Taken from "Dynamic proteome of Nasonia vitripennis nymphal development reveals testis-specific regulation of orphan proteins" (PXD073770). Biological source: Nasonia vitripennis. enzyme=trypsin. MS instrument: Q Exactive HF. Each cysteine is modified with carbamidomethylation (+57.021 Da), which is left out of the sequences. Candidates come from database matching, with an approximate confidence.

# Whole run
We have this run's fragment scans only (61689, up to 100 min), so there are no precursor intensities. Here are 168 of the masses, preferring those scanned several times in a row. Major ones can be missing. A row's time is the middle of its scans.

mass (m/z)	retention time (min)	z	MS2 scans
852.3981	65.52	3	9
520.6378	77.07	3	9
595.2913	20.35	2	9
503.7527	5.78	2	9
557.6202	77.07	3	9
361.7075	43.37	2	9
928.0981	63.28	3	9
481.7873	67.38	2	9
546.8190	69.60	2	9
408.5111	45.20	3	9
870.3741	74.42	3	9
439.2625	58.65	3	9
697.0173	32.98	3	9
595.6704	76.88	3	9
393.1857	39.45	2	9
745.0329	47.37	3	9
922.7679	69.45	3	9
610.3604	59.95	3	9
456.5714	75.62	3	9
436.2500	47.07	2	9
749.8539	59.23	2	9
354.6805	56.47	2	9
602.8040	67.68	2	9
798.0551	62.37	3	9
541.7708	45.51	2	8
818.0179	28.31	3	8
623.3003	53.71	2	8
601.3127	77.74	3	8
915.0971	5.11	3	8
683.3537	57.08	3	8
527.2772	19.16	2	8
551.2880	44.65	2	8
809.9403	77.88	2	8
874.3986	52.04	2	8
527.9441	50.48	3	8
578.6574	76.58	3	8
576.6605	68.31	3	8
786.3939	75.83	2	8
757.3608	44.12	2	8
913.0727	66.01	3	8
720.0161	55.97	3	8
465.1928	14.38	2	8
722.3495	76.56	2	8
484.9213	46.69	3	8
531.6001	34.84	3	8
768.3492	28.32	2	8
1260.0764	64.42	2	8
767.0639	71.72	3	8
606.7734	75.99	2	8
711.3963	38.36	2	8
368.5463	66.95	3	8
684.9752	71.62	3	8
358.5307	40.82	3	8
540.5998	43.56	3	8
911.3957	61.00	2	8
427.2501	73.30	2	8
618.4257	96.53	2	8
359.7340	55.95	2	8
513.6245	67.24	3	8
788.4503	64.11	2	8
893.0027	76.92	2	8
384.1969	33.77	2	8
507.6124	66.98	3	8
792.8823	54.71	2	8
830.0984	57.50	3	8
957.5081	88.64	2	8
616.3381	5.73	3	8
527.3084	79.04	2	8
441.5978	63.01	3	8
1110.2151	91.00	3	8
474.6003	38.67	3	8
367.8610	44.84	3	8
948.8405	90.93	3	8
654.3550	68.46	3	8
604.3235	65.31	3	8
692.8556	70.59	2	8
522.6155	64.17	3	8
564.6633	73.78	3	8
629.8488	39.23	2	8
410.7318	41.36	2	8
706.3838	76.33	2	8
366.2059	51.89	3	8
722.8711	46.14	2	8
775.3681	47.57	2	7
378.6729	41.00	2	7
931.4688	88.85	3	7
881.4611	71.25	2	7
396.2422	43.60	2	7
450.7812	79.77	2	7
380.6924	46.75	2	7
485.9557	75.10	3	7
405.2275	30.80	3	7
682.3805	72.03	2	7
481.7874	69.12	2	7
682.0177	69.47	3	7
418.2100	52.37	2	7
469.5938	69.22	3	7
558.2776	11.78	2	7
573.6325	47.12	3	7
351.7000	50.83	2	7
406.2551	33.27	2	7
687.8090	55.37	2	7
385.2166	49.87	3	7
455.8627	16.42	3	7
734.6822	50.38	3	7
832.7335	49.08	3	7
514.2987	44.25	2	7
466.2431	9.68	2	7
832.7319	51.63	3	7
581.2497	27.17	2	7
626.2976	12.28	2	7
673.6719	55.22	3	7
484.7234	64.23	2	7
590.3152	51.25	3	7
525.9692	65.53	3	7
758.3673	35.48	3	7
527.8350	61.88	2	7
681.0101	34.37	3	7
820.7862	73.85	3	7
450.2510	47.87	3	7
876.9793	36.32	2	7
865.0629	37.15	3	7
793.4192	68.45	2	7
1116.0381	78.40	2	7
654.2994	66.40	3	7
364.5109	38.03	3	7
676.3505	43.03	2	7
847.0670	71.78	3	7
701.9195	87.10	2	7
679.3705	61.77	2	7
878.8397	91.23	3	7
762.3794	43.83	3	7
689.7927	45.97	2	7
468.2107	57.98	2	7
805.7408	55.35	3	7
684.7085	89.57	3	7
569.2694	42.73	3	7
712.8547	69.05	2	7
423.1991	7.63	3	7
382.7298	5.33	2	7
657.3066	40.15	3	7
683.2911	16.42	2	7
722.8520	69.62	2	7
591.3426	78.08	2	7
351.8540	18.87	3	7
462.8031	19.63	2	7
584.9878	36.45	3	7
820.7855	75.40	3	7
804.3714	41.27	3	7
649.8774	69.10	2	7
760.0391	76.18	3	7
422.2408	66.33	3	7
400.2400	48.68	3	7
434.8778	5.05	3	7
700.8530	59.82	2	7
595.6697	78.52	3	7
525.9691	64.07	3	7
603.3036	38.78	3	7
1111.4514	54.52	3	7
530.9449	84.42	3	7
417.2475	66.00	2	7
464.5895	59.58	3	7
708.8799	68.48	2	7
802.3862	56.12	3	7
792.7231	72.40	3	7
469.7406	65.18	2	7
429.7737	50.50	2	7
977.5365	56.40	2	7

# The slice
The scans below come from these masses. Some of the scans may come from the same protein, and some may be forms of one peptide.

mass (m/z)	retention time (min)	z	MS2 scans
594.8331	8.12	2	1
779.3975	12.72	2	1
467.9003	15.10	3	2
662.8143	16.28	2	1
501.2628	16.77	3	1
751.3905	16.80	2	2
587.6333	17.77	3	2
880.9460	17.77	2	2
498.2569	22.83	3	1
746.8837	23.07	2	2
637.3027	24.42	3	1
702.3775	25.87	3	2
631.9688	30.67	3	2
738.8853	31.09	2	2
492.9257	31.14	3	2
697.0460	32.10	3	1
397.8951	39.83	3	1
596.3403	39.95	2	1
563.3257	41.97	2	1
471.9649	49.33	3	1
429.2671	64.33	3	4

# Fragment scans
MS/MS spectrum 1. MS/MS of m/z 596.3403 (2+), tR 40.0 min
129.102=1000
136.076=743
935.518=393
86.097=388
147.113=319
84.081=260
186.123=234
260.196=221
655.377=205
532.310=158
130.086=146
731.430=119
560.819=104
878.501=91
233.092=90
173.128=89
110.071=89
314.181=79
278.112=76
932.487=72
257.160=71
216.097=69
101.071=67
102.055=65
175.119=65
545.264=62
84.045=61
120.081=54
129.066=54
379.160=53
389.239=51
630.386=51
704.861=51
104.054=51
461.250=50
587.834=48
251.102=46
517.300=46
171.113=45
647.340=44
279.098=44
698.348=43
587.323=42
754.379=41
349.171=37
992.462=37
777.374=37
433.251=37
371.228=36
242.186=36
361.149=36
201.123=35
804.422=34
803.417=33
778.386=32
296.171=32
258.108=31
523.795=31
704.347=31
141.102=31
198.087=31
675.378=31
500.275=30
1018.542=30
What it could be: {"AGKGFTLQELK": "near certain, 99%"}
Peak assignments:
147.113  y1
260.196  y2
389.239  y3
517.300  y4
630.386  y5
731.430  y6
878.501  y7
935.518  y8
532.310  y9 2+
560.819  y10 2+
129.066  b2
257.160  b3
314.181  b4
461.250  b5
675.378  b7
932.487  b9
129.102  y1-H2O
130.086  y1-NH3
242.186  y2-H2O
371.228  y3-H2O
500.275  y4-NH3
523.795  y9-NH3 2+
296.171  b4-H2O
545.264  b6-NH3
101.071  a2
587.834  p-NH3 2+
186.123  int GK
258.108  int QE
84.045  immonium E-H2O
84.081  immonium K-NH3
86.097  immonium L/I
102.055  immonium E
120.081  immonium F

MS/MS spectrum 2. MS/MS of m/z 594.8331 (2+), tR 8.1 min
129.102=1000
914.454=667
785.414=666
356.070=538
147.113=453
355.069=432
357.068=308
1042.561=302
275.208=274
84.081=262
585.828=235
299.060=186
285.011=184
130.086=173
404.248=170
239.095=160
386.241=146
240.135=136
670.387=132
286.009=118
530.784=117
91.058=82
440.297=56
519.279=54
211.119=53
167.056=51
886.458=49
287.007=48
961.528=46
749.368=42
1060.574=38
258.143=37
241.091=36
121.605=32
What it could be: {"ARVITEDEKK": "near certain, 99%"}
Peak assignments:
147.113  y1
275.208  y2
404.248  y3
519.279  y4
749.368  y6
961.528  y8
440.297  b4
670.387  b6
785.414  b7
914.454  b8
1042.561  b9
129.102  y1-H2O
130.086  y1-NH3
386.241  y3-H2O
211.119  b2-NH3
886.458  a8
585.828  p-H2O 2+
240.135  int EK-H2O
258.143  int EK
84.081  immonium K-NH3

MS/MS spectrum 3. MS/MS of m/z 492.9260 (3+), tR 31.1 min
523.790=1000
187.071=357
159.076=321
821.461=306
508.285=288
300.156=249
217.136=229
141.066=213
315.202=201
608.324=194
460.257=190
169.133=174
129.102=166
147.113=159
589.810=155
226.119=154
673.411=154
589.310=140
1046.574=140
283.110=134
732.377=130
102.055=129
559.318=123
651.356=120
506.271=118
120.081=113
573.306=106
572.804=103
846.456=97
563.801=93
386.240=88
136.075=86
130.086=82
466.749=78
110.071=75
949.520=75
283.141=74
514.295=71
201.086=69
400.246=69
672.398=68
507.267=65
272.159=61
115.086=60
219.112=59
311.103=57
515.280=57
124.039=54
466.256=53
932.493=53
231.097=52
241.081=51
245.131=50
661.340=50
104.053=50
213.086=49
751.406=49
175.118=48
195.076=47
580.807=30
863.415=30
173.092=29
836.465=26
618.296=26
What it could be: {"GEIMPQGLHQAPAK": "near certain, 99%"}
Peak assignments:
147.113  y1
315.202  y3
386.240  y4
514.295  y5
651.356  y6
821.461  y8
949.520  y9
1046.574  y10
523.790  y10 2+
589.310  y11 2+
187.071  b2
300.156  b3
129.102  y1-H2O
130.086  y1-NH3
932.493  y9-NH3
466.749  y9-NH3 2+
515.280  y10-NH3 2+
159.076  a2
272.159  a3
217.136  int IM-CO
226.119  int PQ
245.131  int IM
283.141  int PQG
661.340  int PQGLHQ
102.055  immonium E
104.053  immonium M
110.071  immonium H
589.810  y11 2+ isotope

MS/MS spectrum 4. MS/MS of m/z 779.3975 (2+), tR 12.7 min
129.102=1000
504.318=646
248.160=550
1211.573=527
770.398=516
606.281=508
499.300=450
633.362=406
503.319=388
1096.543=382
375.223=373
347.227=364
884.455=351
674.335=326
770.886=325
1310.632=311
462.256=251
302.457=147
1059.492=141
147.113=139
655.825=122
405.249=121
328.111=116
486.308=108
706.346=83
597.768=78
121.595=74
What it could be: {"RVKDAAENPDDVTK": "very likely, 90%"}
Peak assignments:
147.113  y1
248.160  y2
347.227  y3
462.256  y4
674.335  y6
1059.492  y10
499.300  b4
884.455  b8
1096.543  b10
1211.573  b11
606.281  b11 2+
1310.632  b12
655.825  b12 2+
706.346  b13 2+
129.102  y1-H2O
597.768  b11-NH3 2+
770.398  p-H2O 2+
770.886  p-NH3 2+

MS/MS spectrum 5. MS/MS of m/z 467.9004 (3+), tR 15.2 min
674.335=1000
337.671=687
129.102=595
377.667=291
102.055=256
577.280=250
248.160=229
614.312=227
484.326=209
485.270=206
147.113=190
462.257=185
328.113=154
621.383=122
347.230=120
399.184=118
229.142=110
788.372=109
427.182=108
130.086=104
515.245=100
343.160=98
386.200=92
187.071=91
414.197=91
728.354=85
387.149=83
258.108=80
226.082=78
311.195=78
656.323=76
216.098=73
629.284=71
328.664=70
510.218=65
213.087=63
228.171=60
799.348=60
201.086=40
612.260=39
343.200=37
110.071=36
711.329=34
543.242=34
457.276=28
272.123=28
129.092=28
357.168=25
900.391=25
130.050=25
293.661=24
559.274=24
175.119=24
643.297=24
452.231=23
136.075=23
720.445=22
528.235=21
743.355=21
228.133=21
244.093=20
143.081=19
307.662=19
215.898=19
Relative to scan 4, this peptide measures about 156.10 Da lighter. Recurring here: scan 4's y1, y2, y3, y4 and y6. Moved by the same mass, divided by the ion's charge: that scan's b4 to 343.200 (b3 here), b8 to 728.354 (b7 here), b11 2+ to 528.235 (b10 2+ here).
What it could be: {"VKDAAENPDDVTK": "near certain, 99%"}
Peak assignments:
147.113  y1
248.160  y2
347.230  y3
462.257  y4
577.280  y5
674.335  y6
337.671  y6 2+
788.372  y7
228.171  b2
343.200  b3
485.270  b5
614.312  b6
307.662  b6 2+
728.354  b7
528.235  b10 2+
129.102  y1-H2O
130.086  y1-NH3
559.274  y5-H2O
656.323  y6-H2O
328.664  y6-H2O 2+
900.391  y8-NH3
643.297  y12-NH3 2+
711.329  b7-NH3
457.276  a5
143.081  int AA
187.071  int DA
201.086  int AE
213.087  int PD
216.098  int EN-CO
226.082  int EN-H2O
244.093  int EN
258.108  int DAA
272.123  int AAE
328.113  int PDD
386.200  int KDAA
387.149  int DAAE
427.182  int PDDV
102.055  immonium E

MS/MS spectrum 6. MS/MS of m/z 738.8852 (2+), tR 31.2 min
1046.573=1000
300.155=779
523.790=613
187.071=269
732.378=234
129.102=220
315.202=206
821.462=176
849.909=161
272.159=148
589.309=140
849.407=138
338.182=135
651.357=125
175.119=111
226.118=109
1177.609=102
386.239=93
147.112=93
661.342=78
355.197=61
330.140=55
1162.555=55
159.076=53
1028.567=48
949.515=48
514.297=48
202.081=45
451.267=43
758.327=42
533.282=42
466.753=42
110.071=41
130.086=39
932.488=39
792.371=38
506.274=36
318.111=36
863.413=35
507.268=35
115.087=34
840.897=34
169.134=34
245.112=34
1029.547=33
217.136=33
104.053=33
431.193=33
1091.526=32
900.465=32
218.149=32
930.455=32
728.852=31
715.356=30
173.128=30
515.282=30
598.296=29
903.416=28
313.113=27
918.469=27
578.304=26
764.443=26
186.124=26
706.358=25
Same neutral mass as scan 3, at another charge and at about the same time. Shared peaks include scan 3's y4, y5, y6, y8, y9, y10, y10 2+ and y11 2+.
What it could be: {"GEIMPQGLHQAPAK": "near certain, 99%"}
Peak assignments:
147.112  y1
218.149  y2
315.202  y3
386.239  y4
514.297  y5
651.357  y6
764.443  y7
821.462  y8
949.515  y9
1046.573  y10
523.790  y10 2+
1177.609  y11
589.309  y11 2+
187.071  b2
300.155  b3
431.193  b4
1091.526  b10
1162.555  b11
129.102  y1-H2O
130.086  y1-NH3
932.488  y9-NH3
466.753  y9-NH3 2+
1029.547  y10-NH3
159.076  a2
272.159  a3
226.118  int PQ
533.282  int PQGLH
661.342  int PQGLHQ
104.053  immonium M
110.071  immonium H

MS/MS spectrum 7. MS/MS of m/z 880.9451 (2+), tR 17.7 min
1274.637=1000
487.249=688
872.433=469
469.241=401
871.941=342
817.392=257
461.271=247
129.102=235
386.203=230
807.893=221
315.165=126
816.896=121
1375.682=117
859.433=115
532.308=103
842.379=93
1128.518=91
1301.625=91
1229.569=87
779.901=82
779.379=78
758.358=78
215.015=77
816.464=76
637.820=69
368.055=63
What it could be: {"KGEATPEECKVASQVK": "near certain, 99%"}
Peak assignments:
461.271  y4
532.308  y5
1274.637  y11
637.820  y11 2+
1375.682  y12
816.896  y15 2+
315.165  b3
386.203  b4
487.249  b5
842.379  b8
1229.569  b11
758.358  b14 2+
807.893  b15 2+
129.102  y1-H2O
779.379  y14-H2O 2+
469.241  b5-H2O
871.941  p-H2O 2+
872.433  p-NH3 2+

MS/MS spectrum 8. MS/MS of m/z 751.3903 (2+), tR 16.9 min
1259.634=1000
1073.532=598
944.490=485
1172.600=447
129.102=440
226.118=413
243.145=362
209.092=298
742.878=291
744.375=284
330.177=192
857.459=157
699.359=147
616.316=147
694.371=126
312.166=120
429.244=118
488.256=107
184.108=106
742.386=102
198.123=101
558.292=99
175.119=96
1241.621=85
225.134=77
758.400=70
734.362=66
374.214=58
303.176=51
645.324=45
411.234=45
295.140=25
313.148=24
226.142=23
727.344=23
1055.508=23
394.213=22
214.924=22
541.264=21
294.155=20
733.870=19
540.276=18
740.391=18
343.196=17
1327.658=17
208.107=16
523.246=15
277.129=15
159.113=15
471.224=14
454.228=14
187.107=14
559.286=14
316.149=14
What it could be: {"NKSVESLQQNAQR": "near certain, 99%"}
Peak assignments:
175.119  y1
303.176  y2
374.214  y3
488.256  y4
616.316  y5
744.375  y6
857.459  y7
944.490  y8
1073.532  y9
1172.600  y10
1259.634  y11
694.371  y12 2+
243.145  b2
330.177  b3
429.244  b4
558.292  b5
645.324  b6
758.400  b7
1327.658  b12
471.224  y4-NH3
727.344  y6-NH3
1241.621  y11-H2O
225.134  b2-H2O
226.118  b2-NH3
312.166  b3-H2O
313.148  b3-NH3
411.234  b4-H2O
540.276  b5-H2O
541.264  b5-NH3
740.391  b7-H2O
742.386  p-H2O 2+
742.878  p-NH3 2+
159.113  int SV-CO
187.107  int SV
316.149  int SVE

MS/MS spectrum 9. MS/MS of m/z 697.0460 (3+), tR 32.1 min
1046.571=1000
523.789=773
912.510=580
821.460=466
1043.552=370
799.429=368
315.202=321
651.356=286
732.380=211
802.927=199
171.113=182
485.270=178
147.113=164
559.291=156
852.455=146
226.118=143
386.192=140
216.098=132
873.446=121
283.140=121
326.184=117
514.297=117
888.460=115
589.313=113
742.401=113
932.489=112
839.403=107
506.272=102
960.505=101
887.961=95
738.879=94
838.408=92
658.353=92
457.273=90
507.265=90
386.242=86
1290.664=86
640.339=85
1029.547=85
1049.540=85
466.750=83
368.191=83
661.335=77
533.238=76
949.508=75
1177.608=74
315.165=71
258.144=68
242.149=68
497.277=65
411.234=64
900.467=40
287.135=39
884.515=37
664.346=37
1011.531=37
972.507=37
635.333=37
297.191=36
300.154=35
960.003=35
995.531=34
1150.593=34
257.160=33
Relative to scan 3, this peptide measures about 612.36 Da heavier. The peaks in common include scan 3's y4, y5, y6, y8, y9, y10, y10 2+ and y11 2+. Moved by the same mass: that scan's b2 to 799.429 (b8 here), b3 to 912.510 (b9 here).
What it could be: {"VASQVKGEIMPQGLHQAPAK": "near certain, 99%"}
Peak assignments:
147.113  y1
315.202  y3
386.242  y4
514.297  y5
651.356  y6
326.184  y6 2+
821.460  y8
411.234  y8 2+
949.508  y9
1046.571  y10
523.789  y10 2+
1177.608  y11
589.313  y11 2+
738.879  y14 2+
802.927  y15 2+
960.003  y18 2+
640.339  y18 3+
995.531  y19 2+
171.113  b2
258.144  b3
485.270  b5
799.429  b8
912.510  b9
1043.552  b10
852.455  b16 2+
887.961  b17 2+
297.191  y3-H2O
497.277  y5-NH3
932.489  y9-NH3
466.750  y9-NH3 2+
1029.547  y10-NH3
368.191  b4-H2O
457.273  a5
884.515  a9
216.098  int SQ
226.118  int PQ
283.140  int PQG
287.135  int ASQ
300.154  int GEI
315.165  int SQV
888.460  b17 2+ isotope

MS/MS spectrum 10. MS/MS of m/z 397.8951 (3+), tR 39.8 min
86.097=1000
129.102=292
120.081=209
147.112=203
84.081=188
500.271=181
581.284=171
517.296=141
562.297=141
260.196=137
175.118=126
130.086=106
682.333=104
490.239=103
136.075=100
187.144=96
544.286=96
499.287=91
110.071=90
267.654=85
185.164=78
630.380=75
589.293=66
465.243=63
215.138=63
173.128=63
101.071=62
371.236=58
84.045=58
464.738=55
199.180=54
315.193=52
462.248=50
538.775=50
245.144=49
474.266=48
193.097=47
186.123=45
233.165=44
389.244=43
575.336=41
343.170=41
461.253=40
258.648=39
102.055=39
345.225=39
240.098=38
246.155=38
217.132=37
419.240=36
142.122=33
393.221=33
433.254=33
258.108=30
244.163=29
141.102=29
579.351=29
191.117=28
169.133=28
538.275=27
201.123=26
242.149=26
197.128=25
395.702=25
Same neutral mass as scan 1, in a different charge state and at about the same time. Recurring here: that scan's b5, y1, y2, y4 and y5.
What it could be: {"AGKGFTLQELK": "near certain, 99%"}
Peak assignments:
147.112  y1
260.196  y2
517.296  y4
630.380  y5
461.253  b5
562.297  b6
129.102  y1-H2O
130.086  y1-NH3
499.287  y4-H2O
500.271  y4-NH3
120.081  b3-H2O 2+
544.286  b6-H2O
393.221  b8-H2O 2+
101.071  a2
433.254  a5
186.123  int GK
187.144  int TL-CO
197.128  int TL-H2O
215.138  int TL
240.098  int QE-H2O
242.149  int LQ
258.108  int QE
84.045  immonium E-H2O
84.081  immonium K-NH3
86.097  immonium L/I
102.055  immonium E

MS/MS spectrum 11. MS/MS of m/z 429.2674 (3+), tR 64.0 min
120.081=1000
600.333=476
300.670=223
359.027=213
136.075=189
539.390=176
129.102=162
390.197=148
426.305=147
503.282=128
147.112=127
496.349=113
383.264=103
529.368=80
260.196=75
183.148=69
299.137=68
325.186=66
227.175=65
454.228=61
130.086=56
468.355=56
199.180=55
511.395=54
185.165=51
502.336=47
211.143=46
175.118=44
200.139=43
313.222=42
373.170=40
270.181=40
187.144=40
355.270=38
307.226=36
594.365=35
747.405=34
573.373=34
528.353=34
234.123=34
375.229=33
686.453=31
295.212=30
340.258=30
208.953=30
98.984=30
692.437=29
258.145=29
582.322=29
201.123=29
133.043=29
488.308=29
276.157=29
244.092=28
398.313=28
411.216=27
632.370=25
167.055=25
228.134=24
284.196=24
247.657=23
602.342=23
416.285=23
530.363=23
What it could be: {"AKLILFPLNEK": "near certain, 99%"}
Peak assignments:
147.112  y1
276.157  y2
390.197  y3
503.282  y4
600.333  y5
300.670  y5 2+
747.405  y6
200.139  b2
313.222  b3
426.305  b4
539.390  b5
686.453  b6
129.102  y1-H2O
130.086  y1-NH3
258.145  y2-H2O
373.170  y3-NH3
582.322  y5-H2O
295.212  b3-H2O
398.313  a4
511.395  a5
183.148  int PL-CO
199.180  int LI-CO
211.143  int PL
227.175  int LI
228.134  int LN
244.092  int NE
325.186  int PLN
340.258  int LIL
355.270  int KLI
454.228  int PLNE
468.355  int KLIL
120.081  immonium F

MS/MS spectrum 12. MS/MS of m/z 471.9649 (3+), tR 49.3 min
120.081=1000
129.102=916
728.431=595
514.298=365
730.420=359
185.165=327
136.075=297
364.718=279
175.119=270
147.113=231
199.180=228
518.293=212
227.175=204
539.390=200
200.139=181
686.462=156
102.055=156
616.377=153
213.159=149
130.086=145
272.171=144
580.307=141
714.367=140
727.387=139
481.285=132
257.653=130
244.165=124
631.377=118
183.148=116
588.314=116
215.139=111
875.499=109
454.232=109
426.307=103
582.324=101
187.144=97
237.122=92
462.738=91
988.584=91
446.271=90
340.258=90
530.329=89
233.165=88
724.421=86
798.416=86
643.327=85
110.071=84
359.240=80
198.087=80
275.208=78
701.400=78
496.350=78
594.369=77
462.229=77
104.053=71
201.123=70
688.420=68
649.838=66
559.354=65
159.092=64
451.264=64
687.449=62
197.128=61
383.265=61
Relative to scan 11, the neutral mass is about 128.09 Da heavier. The peaks in common include that scan's b2, b4, b5, b6 and y1. Shifted by that mass, divided by the ion's charge: that scan's y3 to 518.293 (y4 here), y4 to 631.377 (y5 here), y5 to 728.431 (y6 here), y5 2+ to 364.718 (y6 2+ here), y6 to 875.499 (y7 here).
What it could be: {"AKLILFPLNEKK": "near certain, 99%"}
Peak assignments:
147.113  y1
275.208  y2
518.293  y4
631.377  y5
728.431  y6
364.718  y6 2+
875.499  y7
988.584  y8
200.139  b2
426.307  b4
539.390  b5
686.462  b6
129.102  y1-H2O
130.086  y1-NH3
340.258  int LIL
454.232  int PLNE
582.324  int PLNEK
102.055  immonium E
120.081  immonium F

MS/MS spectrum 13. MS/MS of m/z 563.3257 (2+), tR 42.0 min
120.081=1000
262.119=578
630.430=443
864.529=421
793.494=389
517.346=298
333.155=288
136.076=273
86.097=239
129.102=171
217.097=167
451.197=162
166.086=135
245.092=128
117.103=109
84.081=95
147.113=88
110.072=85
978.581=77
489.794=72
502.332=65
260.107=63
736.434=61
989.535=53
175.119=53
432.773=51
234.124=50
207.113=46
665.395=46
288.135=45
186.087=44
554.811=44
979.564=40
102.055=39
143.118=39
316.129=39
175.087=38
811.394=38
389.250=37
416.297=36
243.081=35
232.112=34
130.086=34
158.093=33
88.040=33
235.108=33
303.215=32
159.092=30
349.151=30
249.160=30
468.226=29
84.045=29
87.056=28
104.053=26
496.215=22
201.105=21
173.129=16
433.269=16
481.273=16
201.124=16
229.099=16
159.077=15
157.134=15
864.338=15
What it could be: {"FNAYITLRK": "near certain, 99%"}
Peak assignments:
147.113  y1
303.215  y2
416.297  y3
517.346  y4
630.430  y5
793.494  y6
864.529  y7
432.773  y7 2+
978.581  y8
489.794  y8 2+
262.119  b2
333.155  b3
496.215  b4
129.102  y1-H2O
130.086  y1-NH3
245.092  b2-NH3
316.129  b3-NH3
234.124  a2
468.226  a4
554.811  p-NH3 2+
158.093  int NA-CO
186.087  int NA
207.113  int AY-CO
235.108  int AY
349.151  int NAY
84.081  immonium K-NH3
86.097  immonium L/I
87.056  immonium N
120.081  immonium F
136.076  immonium Y

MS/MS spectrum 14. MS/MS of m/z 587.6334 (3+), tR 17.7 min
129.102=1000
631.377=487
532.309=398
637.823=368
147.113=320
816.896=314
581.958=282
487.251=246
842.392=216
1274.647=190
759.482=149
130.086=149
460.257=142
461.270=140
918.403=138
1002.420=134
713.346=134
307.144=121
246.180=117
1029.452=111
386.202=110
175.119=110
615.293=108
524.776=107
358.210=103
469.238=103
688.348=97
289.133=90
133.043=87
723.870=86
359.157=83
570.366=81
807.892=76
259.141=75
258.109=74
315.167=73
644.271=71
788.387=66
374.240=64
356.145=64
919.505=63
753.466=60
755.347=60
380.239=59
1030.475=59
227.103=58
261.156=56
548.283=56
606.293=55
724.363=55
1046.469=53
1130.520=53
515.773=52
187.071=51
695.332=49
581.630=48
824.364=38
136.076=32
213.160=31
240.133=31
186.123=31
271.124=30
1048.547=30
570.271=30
The same neutral mass as scan 7, at another charge and at about the same time. The peaks in common include scan 7's b5, b8, b15 2+, y4, y5, y11, y11 2+ and y15 2+.
What it could be: {"KGEATPEECKVASQVK": "near certain, 99%"}
Peak assignments:
147.113  y1
246.180  y2
374.240  y3
461.270  y4
532.309  y5
631.377  y6
380.239  y7 2+
919.505  y8
460.257  y8 2+
1048.547  y9
524.776  y9 2+
1274.647  y11
637.823  y11 2+
688.348  y12 2+
723.870  y13 2+
788.387  y14 2+
816.896  y15 2+
186.123  b2
315.167  b3
386.202  b4
487.251  b5
713.346  b7
842.392  b8
1002.420  b9
1130.520  b10
615.293  b11 2+
807.892  b15 2+
129.102  y1-H2O
130.086  y1-NH3
515.773  y9-H2O 2+
469.238  b5-H2O
695.332  b7-H2O
606.293  b11-H2O 2+
358.210  a4
581.630  p-H2O 3+
581.958  p-NH3 3+
187.071  int GE
227.103  int PE
258.109  int GEA
289.133  int CK
356.145  int PEE
359.157  int GEAT
644.271  int PEECK
133.043  immonium C(cam)

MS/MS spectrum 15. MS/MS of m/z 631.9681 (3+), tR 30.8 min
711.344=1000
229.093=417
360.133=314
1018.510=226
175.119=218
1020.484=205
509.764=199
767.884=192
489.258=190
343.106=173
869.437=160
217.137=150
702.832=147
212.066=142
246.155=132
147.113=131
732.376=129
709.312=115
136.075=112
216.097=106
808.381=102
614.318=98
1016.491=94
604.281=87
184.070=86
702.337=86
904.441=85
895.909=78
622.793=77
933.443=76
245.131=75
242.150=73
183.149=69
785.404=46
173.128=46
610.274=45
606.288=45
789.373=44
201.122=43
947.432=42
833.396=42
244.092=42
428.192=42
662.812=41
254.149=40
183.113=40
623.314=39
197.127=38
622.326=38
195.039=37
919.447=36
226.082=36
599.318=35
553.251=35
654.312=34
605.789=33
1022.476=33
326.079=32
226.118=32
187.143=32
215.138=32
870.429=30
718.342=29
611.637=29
What it could be: {"NNMIPNGHFHKDWQR": "near certain, 99%"}
Peak assignments:
175.119  y1
489.258  y3
245.131  y3 2+
604.281  y4
732.376  y5
869.437  y6
1016.491  y7
605.789  y9 2+
662.812  y10 2+
711.344  y11 2+
767.884  y12 2+
833.396  y13 2+
229.093  b2
360.133  b3
654.312  y10-NH3 2+
702.337  y11-H2O 2+
702.832  y11-NH3 2+
212.066  b2-NH3
343.106  b3-NH3
553.251  b5-NH3
606.288  y9 2+ isotope

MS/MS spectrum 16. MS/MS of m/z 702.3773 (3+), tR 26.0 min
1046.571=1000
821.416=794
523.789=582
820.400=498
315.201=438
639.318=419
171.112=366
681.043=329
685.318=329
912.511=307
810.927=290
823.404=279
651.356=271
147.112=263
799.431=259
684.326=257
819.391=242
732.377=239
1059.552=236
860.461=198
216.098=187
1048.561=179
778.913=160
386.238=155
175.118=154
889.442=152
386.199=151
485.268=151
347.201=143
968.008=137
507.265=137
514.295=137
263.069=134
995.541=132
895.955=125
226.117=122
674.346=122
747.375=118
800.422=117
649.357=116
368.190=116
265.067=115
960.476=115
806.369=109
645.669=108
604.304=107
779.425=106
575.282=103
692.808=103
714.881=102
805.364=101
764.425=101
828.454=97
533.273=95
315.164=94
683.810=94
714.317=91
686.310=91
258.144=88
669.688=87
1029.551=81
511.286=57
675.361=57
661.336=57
Relative to scan 9, the neutral mass is about 15.99 Da heavier. Shared peaks include scan 9's b9, y1, y3, y4, y5, y6, y10 and y10 2+. Shifted by that mass, divided by the ion's charge: scan 9's b10 to 1059.552, b17 2+ to 895.955, y15 2+ to 810.927, y18 2+ to 968.008, y18 3+ to 645.669.
What it could be: {"VASQVKGEIM(+15.99)PQGLHQAPAK": "near certain, 99%"}
Peak assignments:
147.112  y1
315.201  y3
386.238  y4
514.295  y5
651.356  y6
1046.571  y10
523.789  y10 2+
810.927  y15 2+
968.008  y18 2+
645.669  y18 3+
171.112  b2
258.144  b3
386.199  b4
485.268  b5
799.431  b8
912.511  b9
1059.552  b10
895.955  b17 2+
1029.551  y10-NH3
368.190  b4-H2O
681.043  p-CH4SO 3+
216.098  int SQ
226.117  int PQ
315.164  int SQV
661.336  int PQGLHQ

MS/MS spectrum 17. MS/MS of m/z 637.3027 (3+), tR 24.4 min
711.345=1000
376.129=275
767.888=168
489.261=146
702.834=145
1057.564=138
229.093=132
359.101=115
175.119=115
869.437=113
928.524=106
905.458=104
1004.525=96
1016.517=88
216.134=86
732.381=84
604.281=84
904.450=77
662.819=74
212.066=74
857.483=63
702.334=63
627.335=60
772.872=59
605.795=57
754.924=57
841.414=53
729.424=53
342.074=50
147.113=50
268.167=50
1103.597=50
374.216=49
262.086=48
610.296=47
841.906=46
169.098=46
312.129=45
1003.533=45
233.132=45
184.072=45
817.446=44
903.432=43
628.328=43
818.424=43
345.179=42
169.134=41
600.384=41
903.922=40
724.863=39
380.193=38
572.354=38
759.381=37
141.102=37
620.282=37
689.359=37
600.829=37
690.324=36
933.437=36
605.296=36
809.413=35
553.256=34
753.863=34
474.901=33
Relative to scan 15, this peptide measures about 16.00 Da heavier. Shared peaks include scan 15's y3, y4, y5, y6, y9 2+, y10 2+, y11 2+ and y12 2+. Shifted by that mass, divided by the ion's charge: that scan's b3 to 376.129, y13 2+ to 841.414.
What it could be: {"NNM(+15.99)IPNGHFHKDWQR": "near certain, 99%"}
Peak assignments:
175.119  y1
489.261  y3
604.281  y4
732.381  y5
869.437  y6
1016.517  y7
605.795  y9 2+
662.819  y10 2+
711.345  y11 2+
767.888  y12 2+
841.414  y13 2+
229.093  b2
376.129  b3
702.334  y11-H2O 2+
702.834  y11-NH3 2+
759.381  y12-NH3 2+
212.066  b2-NH3
312.129  b3-CH4SO
359.101  b3-NH3
262.086  int NM(+15.99)
553.256  int PNGHF

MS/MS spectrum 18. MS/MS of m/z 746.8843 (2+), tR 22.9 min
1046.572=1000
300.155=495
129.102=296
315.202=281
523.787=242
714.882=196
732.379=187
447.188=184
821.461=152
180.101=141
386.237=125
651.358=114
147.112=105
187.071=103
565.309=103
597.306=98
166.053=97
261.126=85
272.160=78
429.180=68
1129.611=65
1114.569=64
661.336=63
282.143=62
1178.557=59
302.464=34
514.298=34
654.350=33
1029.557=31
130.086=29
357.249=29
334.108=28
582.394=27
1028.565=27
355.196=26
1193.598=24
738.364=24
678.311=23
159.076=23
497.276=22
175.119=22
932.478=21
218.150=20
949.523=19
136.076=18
Compared with scan 3, the neutral mass is about 16.00 Da heavier. The peaks in common include that scan's y3, y4, y5, y6, y8, y9, y10 and y10 2+. Moved by the same mass, divided by the ion's charge: that scan's y11 2+ to 597.306.
What it could be: {"GEIM(+15.99)PQGLHQAPAK": "near certain, 99%"}
Peak assignments:
147.112  y1
218.150  y2
315.202  y3
386.237  y4
514.298  y5
651.358  y6
821.461  y8
949.523  y9
1046.572  y10
523.787  y10 2+
1193.598  y11
597.306  y11 2+
187.071  b2
300.155  b3
447.188  b4
1178.557  b11
129.102  y1-H2O
130.086  y1-NH3
497.276  y5-NH3
1029.557  y10-NH3
1129.611  y11-CH4SO
565.309  y11-CH4SO 2+
282.143  b3-H2O
429.180  b4-H2O
159.076  a2
272.160  a3
714.882  p-CH4SO 2+
738.364  p-NH3 2+
261.126  int IM(+15.99)
661.336  int PQGLHQ

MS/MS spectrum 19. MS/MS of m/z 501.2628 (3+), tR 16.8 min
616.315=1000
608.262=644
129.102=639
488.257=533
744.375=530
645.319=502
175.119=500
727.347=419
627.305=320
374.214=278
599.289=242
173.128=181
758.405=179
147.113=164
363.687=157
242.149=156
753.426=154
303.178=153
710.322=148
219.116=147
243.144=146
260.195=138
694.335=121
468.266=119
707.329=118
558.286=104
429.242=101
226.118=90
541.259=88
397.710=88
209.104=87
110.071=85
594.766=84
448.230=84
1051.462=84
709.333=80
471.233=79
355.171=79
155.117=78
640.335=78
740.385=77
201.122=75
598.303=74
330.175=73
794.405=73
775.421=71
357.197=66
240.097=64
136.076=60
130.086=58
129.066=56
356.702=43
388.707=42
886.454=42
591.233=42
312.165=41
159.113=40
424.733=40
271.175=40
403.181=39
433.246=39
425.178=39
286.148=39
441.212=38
The same neutral mass as scan 8, in a different charge state and at about the same time. Shared peaks include that scan's b6, b7, y1, y2, y3, y4, y5 and y6.
What it could be: {"NKSVESLQQNAQR": "near certain, 99%"}
Peak assignments:
175.119  y1
303.178  y2
374.214  y3
488.257  y4
616.315  y5
744.375  y6
243.144  b2
330.175  b3
429.242  b4
558.286  b5
645.319  b6
758.405  b7
886.454  b8
286.148  y2-NH3
471.233  y4-NH3
599.289  y5-NH3
727.347  y6-NH3
226.118  b2-NH3
312.165  b3-H2O
541.259  b5-NH3
627.305  b6-H2O
740.385  b7-H2O
173.128  int SL-CO
201.122  int SL
242.149  int LQ
403.181  int SVES

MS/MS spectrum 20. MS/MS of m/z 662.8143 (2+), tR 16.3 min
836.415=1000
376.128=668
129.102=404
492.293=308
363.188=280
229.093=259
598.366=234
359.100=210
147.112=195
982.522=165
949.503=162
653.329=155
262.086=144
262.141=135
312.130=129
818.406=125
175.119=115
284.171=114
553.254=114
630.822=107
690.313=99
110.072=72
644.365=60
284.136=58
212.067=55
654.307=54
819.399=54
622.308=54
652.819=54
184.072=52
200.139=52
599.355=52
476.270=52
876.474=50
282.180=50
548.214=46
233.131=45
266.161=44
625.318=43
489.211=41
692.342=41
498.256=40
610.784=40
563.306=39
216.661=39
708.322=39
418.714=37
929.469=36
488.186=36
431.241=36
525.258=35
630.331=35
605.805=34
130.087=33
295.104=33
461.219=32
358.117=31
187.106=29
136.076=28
Against scan 17, the neutral mass is about 585.27 Da lighter. Recurring here: scan 17's b2 and b3. Moved by the same mass, divided by the ion's charge: that scan's y5 to 147.112 (y1 here), y6 to 284.171 (y2 here), y7 to 431.241 (y3 here), y11 2+ to 418.714 (y7 2+ here).
What it could be: {"NNM(+15.99)IPNGHFHK": "near certain, 99%"}
Peak assignments:
147.112  y1
284.171  y2
431.241  y3
625.318  y5
836.415  y7
418.714  y7 2+
949.503  y8
229.093  b2
376.128  b3
489.211  b4
129.102  y1-H2O
130.087  y1-NH3
266.161  y2-H2O
819.399  y7-NH3
212.067  b2-NH3
312.130  b3-CH4SO
358.117  b3-H2O
359.100  b3-NH3
461.219  a4
654.307  p-NH3 2+
262.086  int NM(+15.99)
553.254  int PNGHF
690.313  int PNGHFH
110.072  immonium H

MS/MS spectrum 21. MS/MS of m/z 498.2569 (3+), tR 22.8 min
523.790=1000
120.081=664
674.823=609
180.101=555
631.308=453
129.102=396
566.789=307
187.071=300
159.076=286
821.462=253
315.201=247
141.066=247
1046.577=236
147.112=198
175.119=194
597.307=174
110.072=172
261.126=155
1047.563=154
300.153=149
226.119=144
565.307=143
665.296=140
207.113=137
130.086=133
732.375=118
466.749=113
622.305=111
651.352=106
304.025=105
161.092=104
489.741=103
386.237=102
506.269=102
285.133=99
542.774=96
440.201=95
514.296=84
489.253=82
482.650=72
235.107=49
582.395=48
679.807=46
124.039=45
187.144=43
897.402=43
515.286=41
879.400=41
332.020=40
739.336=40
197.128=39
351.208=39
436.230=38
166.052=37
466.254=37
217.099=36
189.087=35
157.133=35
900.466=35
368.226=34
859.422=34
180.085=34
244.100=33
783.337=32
Same neutral mass as scan 18, in a different charge state and at about the same time. The peaks in common include that scan's y3, y4, y5, y6, y8, y10, y10 2+ and y11 2+.
What it could be: {"GEIM(+15.99)PQGLHQAPAK": "near certain, 99%"}
Peak assignments:
147.112  y1
315.201  y3
386.237  y4
514.296  y5
651.352  y6
821.462  y8
1046.577  y10
523.790  y10 2+
597.307  y11 2+
187.071  b2
300.153  b3
129.102  y1-H2O
130.086  y1-NH3
368.226  y4-H2O
466.749  y9-NH3 2+
565.307  y11-CH4SO 2+
159.076  a2
436.230  int QGLH
110.072  immonium H

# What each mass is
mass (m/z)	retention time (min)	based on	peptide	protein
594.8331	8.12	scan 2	ARVITEDEKK	60S ribosomal protein L13 (K7IV97)
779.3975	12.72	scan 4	RVKDAAENPDDVTK	60S ribosomal protein L13 (K7IV97)
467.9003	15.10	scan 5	VKDAAENPDDVTK	60S ribosomal protein L13 (K7IV97)
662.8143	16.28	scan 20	NNM(+15.99)IPNGHFHK	60S ribosomal protein L13 (K7IV97)
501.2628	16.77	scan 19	NKSVESLQQNAQR	60S ribosomal protein L13 (K7IV97)
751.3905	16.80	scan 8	NKSVESLQQNAQR	60S ribosomal protein L13 (K7IV97)
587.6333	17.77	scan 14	KGEATPEECKVASQVK	60S ribosomal protein L13 (K7IV97)
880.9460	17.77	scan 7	KGEATPEECKVASQVK	60S ribosomal protein L13 (K7IV97)
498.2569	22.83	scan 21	GEIM(+15.99)PQGLHQAPAK	60S ribosomal protein L13 (K7IV97)
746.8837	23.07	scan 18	GEIM(+15.99)PQGLHQAPAK	60S ribosomal protein L13 (K7IV97)
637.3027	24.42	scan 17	NNM(+15.99)IPNGHFHKDWQR	60S ribosomal protein L13 (K7IV97)
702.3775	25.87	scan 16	VASQVKGEIM(+15.99)PQGLHQAPAK	60S ribosomal protein L13 (K7IV97)
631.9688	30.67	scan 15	NNMIPNGHFHKDWQR	60S ribosomal protein L13 (K7IV97)
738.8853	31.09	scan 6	GEIMPQGLHQAPAK	60S ribosomal protein L13 (K7IV97)
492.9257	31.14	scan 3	GEIMPQGLHQAPAK	60S ribosomal protein L13 (K7IV97)
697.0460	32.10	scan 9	VASQVKGEIMPQGLHQAPAK	60S ribosomal protein L13 (K7IV97)
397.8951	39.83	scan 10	AGKGFTLQELK	60S ribosomal protein L13 (K7IV97)
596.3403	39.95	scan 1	AGKGFTLQELK	60S ribosomal protein L13 (K7IV97)
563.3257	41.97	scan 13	FNAYITLRK	60S ribosomal protein L13 (K7IV97)
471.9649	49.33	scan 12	AKLILFPLNEKK	60S ribosomal protein L13 (K7IV97)
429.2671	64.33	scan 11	AKLILFPLNEK	60S ribosomal protein L13 (K7IV97)

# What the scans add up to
- Scans 1, 2, 3, 4, 5, 6, 7, 8, 9, 10, 11, 12, 13, 14, 15, 16, 17, 18, 19, 20 and 21: 13 peptides of 60S ribosomal protein L13 (100116342, K7IV97). These scans cover residues 5-19, 70-80, 102-114, 120-131, 134-163, 166-184 and 198-211 of its 220 residues.